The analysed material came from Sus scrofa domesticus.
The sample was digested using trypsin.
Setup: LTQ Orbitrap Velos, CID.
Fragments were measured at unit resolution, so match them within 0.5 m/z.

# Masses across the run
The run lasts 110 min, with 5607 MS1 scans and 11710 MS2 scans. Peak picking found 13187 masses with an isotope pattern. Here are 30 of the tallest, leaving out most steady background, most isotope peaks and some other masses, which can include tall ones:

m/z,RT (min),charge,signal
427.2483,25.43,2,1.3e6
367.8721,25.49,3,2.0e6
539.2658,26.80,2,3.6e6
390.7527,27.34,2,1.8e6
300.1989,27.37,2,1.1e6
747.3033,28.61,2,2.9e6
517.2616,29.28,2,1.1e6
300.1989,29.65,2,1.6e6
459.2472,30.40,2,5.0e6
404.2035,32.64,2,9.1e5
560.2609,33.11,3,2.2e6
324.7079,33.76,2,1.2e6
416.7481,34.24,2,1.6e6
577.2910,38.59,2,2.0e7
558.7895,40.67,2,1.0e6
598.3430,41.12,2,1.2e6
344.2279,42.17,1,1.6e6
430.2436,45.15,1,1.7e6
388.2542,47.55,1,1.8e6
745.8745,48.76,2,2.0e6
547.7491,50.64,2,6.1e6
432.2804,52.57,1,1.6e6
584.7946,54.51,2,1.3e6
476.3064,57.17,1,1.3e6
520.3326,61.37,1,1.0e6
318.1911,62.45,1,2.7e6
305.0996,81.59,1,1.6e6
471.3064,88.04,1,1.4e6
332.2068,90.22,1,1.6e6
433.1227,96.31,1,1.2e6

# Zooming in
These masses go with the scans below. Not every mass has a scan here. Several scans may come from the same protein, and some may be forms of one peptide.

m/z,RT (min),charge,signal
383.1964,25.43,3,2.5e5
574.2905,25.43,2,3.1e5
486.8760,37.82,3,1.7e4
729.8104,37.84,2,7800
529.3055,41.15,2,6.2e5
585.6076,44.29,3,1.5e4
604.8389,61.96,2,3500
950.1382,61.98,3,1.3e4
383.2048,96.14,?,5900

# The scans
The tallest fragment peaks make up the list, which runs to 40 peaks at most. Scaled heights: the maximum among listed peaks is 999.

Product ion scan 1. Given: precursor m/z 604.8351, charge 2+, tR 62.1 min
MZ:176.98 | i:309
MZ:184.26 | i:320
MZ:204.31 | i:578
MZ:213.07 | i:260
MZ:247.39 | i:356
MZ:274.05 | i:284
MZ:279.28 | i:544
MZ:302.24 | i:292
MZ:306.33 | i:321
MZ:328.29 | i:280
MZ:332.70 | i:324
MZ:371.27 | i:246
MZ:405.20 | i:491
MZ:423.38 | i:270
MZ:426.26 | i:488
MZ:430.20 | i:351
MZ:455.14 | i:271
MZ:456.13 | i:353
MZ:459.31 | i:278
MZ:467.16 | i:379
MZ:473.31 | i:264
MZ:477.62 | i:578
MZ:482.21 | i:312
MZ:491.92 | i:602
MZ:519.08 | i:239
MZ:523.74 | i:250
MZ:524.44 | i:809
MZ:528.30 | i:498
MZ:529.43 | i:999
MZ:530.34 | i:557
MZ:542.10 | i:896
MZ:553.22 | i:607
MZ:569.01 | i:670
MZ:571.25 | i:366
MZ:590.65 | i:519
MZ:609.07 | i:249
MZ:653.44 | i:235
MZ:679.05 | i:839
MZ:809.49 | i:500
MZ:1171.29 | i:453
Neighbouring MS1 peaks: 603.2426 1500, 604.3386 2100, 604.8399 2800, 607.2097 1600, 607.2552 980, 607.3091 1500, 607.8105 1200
Peptide matches: unidentified

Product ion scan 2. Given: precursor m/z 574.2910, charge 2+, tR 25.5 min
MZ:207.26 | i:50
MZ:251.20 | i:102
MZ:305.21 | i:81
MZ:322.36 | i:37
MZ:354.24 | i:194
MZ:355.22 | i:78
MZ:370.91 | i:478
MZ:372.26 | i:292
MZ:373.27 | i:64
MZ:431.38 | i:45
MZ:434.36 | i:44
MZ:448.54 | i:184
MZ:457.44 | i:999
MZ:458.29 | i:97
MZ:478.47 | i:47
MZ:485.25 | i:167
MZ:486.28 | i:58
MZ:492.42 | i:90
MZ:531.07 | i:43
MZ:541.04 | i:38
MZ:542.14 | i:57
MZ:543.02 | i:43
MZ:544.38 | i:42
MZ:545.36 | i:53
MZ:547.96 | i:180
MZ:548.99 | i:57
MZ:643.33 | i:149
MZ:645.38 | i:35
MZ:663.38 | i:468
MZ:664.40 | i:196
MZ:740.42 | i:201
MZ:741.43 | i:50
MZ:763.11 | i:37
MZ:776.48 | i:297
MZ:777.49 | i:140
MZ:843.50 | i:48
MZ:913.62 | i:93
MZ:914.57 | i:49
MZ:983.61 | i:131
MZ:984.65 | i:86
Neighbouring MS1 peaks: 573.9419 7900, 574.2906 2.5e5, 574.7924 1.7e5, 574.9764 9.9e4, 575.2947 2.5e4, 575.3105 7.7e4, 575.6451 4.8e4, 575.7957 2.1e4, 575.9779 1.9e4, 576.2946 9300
Peptide matches:
* SFHLTQESAK (99%)
Protein: Zona pellucida-binding protein 1 (ZPBP, Q29108)
Peak annotations: a(2) = 207.26 | y(3) = 305.21 | b(3)-H2O = 354.24 | b(3) = 372.26 | b(3) 13C = 373.27 | y(4) = 434.36 | y(8)^2+ = 457.44 | b(4) = 485.25 | b(4) 13C = 486.28 | y(9)^2+ = 531.07 | y(5)-H2O = 544.38 | y(5)-NH3 = 545.36 | y(6)-H2O = 645.38 | y(6) = 663.38 | y(6) 13C = 664.40 | y(7) = 776.48 | y(7) 13C = 777.49 | b(7) = 843.50 | y(8) = 913.62 | y(8) 13C = 914.57 | b(9)-H2O = 983.61 | b(9)-H2O 13C = 984.65

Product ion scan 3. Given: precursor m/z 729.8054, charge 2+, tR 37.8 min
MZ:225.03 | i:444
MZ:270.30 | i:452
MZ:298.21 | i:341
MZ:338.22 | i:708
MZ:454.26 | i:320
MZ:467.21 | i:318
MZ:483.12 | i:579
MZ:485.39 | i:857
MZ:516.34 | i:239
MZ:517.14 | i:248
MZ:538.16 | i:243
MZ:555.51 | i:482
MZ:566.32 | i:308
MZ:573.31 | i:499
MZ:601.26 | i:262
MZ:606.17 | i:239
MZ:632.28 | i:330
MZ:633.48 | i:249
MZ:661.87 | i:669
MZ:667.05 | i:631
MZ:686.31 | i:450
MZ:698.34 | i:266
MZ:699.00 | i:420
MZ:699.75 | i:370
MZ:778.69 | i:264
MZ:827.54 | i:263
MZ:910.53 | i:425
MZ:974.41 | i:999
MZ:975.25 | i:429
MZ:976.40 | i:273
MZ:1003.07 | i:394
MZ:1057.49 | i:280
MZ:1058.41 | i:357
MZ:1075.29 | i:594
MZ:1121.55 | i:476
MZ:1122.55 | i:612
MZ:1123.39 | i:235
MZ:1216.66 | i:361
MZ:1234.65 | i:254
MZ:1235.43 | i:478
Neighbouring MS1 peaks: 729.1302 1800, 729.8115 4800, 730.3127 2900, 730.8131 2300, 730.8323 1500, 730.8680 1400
Peptide matches:
* SHLFFC[+57.0215]TREM[+15.9949]D (99%)
Protein: Sperm-associated acrosin inhibitor (P26461)
Peak annotations: b(2) = 225.03 | b(3) = 338.22 | b(4)-H2O = 467.21 | b(4) = 485.39 | b(8)-H2O^2+ = 516.34 | y(4) = 566.32 | b(5) = 632.28 | y(5) = 667.05 | y(10)^2+ = 686.31 | y(6) = 827.54 | y(7) = 974.41 | y(7) 13C = 975.25 | y(8) = 1121.55 | y(9) = 1234.65

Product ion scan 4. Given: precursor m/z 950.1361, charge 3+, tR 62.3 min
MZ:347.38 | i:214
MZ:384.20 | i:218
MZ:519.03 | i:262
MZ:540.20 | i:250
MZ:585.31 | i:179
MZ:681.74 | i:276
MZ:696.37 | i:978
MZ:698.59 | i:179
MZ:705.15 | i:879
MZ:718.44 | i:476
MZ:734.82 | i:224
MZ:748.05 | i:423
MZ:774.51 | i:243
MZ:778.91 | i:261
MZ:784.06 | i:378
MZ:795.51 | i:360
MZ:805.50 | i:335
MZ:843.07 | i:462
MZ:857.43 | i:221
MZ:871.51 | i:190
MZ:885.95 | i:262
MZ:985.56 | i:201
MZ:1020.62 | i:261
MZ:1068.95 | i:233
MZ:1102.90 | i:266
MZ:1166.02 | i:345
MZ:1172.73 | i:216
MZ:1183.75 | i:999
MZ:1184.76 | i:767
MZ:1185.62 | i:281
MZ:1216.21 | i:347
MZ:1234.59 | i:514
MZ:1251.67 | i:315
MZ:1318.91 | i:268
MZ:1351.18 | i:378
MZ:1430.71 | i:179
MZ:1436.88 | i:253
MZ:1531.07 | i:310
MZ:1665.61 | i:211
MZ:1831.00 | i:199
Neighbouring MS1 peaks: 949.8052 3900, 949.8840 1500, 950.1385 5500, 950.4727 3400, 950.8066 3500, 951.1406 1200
Peptide matches:
* AGPDNFLKVC[+57.0215]GGTTFVYQSSSNVATVK selected as M+1 (55%)
* AGPDN[+0.9840]FLKVC[+57.0215]GGTTFVYQSSSNVATVK (25%)
* other (20%)
A deamidated peptide is hard to tell from a heavier isotope of the unmodified one.
Protein: Spermadhesin AQN-3 (AQN-3, I7HJH6), if the peptide is right
Peak annotations (first sequence): y(3) = 347.38 | b(6)-NH3 = 585.31 | y(7) = 718.44 | b(15)-H2O^2+ = 774.51 | y(8) = 805.50 | y(10) = 1020.62 | b(22)^2+ = 1166.02 | y(11) = 1183.75 | y(11) 13C = 1184.76 | b(26)^2+ = 1351.18 | y(14) = 1531.07

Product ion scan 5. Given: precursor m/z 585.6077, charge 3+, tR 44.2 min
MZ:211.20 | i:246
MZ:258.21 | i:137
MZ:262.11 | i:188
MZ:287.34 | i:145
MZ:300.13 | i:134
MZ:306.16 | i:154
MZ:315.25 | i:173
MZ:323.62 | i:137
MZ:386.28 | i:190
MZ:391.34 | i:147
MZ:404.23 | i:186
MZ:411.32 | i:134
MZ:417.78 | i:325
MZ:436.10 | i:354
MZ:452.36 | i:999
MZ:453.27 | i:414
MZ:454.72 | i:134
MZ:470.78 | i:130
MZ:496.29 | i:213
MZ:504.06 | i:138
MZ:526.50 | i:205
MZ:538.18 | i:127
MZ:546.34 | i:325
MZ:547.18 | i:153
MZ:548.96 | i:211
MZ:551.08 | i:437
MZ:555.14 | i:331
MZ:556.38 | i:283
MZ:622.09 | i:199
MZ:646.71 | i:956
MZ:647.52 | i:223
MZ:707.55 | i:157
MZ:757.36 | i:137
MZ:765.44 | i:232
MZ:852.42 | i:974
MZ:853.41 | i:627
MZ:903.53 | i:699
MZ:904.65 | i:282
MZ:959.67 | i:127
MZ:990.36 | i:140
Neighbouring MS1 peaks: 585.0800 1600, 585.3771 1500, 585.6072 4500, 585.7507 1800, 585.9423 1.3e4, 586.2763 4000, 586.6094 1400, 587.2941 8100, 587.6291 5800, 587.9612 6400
Peptide matches:
* KGGTC[+57.0215]NFSPC[+57.0215]PLFNR (90%)
Protein: Beta-defensin 1 (DEFB1, Q6R953)
Peak annotations: b(8)-H2O^2+ = 417.78 | y(3) = 436.10 | y(7)^2+ = 452.36 | b(10)-H2O^2+ = 546.34 | b(10)^2+ = 555.14 | y(5) = 646.71 | y(5) 13C = 647.52 | b(7) = 765.44 | b(8) = 852.42 | b(8) 13C = 853.41 | y(7) = 903.53 | y(7) 13C = 904.65 | y(8) = 990.36

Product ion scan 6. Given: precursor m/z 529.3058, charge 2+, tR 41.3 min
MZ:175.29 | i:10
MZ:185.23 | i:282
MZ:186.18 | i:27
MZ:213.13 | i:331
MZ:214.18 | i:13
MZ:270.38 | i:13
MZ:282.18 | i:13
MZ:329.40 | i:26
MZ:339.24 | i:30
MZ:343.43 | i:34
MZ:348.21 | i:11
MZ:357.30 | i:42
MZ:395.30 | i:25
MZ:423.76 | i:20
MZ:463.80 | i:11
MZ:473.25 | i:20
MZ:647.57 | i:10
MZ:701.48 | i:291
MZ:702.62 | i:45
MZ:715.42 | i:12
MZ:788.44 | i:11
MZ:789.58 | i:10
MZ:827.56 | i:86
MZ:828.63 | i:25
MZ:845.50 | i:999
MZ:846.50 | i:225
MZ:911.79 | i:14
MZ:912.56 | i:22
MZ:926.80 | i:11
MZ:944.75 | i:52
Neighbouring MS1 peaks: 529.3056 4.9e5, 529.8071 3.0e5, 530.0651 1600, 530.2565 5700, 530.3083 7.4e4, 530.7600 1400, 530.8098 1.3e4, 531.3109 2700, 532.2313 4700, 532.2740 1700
Peptide matches:
* IVGSPNFPVK (99%)
Protein: Zona pellucida-binding protein 1 (ZPBP, Q29108)
Peak annotations: a(2) = 185.23 | b(2) = 213.13 | a(4) = 329.40 | b(4)-H2O = 339.24 | y(3) = 343.43 | b(4) = 357.30 | y(6) = 701.48 | y(6) 13C = 702.62 | b(7) = 715.42 | y(8)-H2O = 827.56 | y(8) = 845.50 | y(8) 13C = 846.50 | y(9) = 944.75

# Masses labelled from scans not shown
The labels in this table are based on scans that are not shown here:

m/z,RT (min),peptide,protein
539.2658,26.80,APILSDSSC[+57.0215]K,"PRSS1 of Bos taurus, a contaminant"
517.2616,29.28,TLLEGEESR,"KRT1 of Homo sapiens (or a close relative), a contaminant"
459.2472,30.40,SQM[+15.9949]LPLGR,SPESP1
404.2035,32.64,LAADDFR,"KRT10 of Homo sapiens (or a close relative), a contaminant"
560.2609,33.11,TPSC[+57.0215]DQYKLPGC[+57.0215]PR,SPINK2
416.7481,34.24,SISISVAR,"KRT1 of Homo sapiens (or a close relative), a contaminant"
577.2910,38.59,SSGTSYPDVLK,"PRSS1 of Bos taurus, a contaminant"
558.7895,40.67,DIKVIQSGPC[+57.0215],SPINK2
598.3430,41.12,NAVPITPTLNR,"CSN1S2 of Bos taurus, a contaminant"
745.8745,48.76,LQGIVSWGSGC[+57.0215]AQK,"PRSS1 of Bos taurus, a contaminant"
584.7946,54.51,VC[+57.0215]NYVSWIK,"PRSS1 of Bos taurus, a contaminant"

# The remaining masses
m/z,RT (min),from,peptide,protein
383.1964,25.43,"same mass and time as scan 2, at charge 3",SFHLTQESAK,ZPBP
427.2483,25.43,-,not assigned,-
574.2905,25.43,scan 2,SFHLTQESAK,ZPBP
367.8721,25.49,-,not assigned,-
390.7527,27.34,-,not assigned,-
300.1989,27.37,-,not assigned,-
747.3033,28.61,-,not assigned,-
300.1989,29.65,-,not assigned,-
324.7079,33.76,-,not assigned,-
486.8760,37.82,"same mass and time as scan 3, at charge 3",SHLFFC[+57.0215]TREM[+15.9949]D,Sperm-associated acrosin inhibitor (P26461)
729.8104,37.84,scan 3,SHLFFC[+57.0215]TREM[+15.9949]D,Sperm-associated acrosin inhibitor (P26461)
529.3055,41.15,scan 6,IVGSPNFPVK,ZPBP
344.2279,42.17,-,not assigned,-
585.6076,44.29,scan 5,KGGTC[+57.0215]NFSPC[+57.0215]PLFNR,DEFB1
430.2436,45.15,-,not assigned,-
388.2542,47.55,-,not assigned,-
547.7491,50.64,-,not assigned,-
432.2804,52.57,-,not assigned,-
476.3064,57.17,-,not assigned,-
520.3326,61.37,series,"likely an ethoxylated polymer, one of a series with steps of C2H4O",-
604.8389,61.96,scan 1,not assigned,-
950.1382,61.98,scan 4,AGPDNFLKVC[+57.0215]GGTTFVYQSSSNVATVK selected as M+1 (uncertain),"AQN-3, if the peptide is right"
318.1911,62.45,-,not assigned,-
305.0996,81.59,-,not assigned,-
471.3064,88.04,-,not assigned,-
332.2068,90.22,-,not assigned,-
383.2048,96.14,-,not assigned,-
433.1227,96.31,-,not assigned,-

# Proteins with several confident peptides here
- Scans 2 and 6: 2 peptides of Zona pellucida-binding protein 1 (ZPBP, Q29108). These scans cover residues 52-71 of its 350 residues.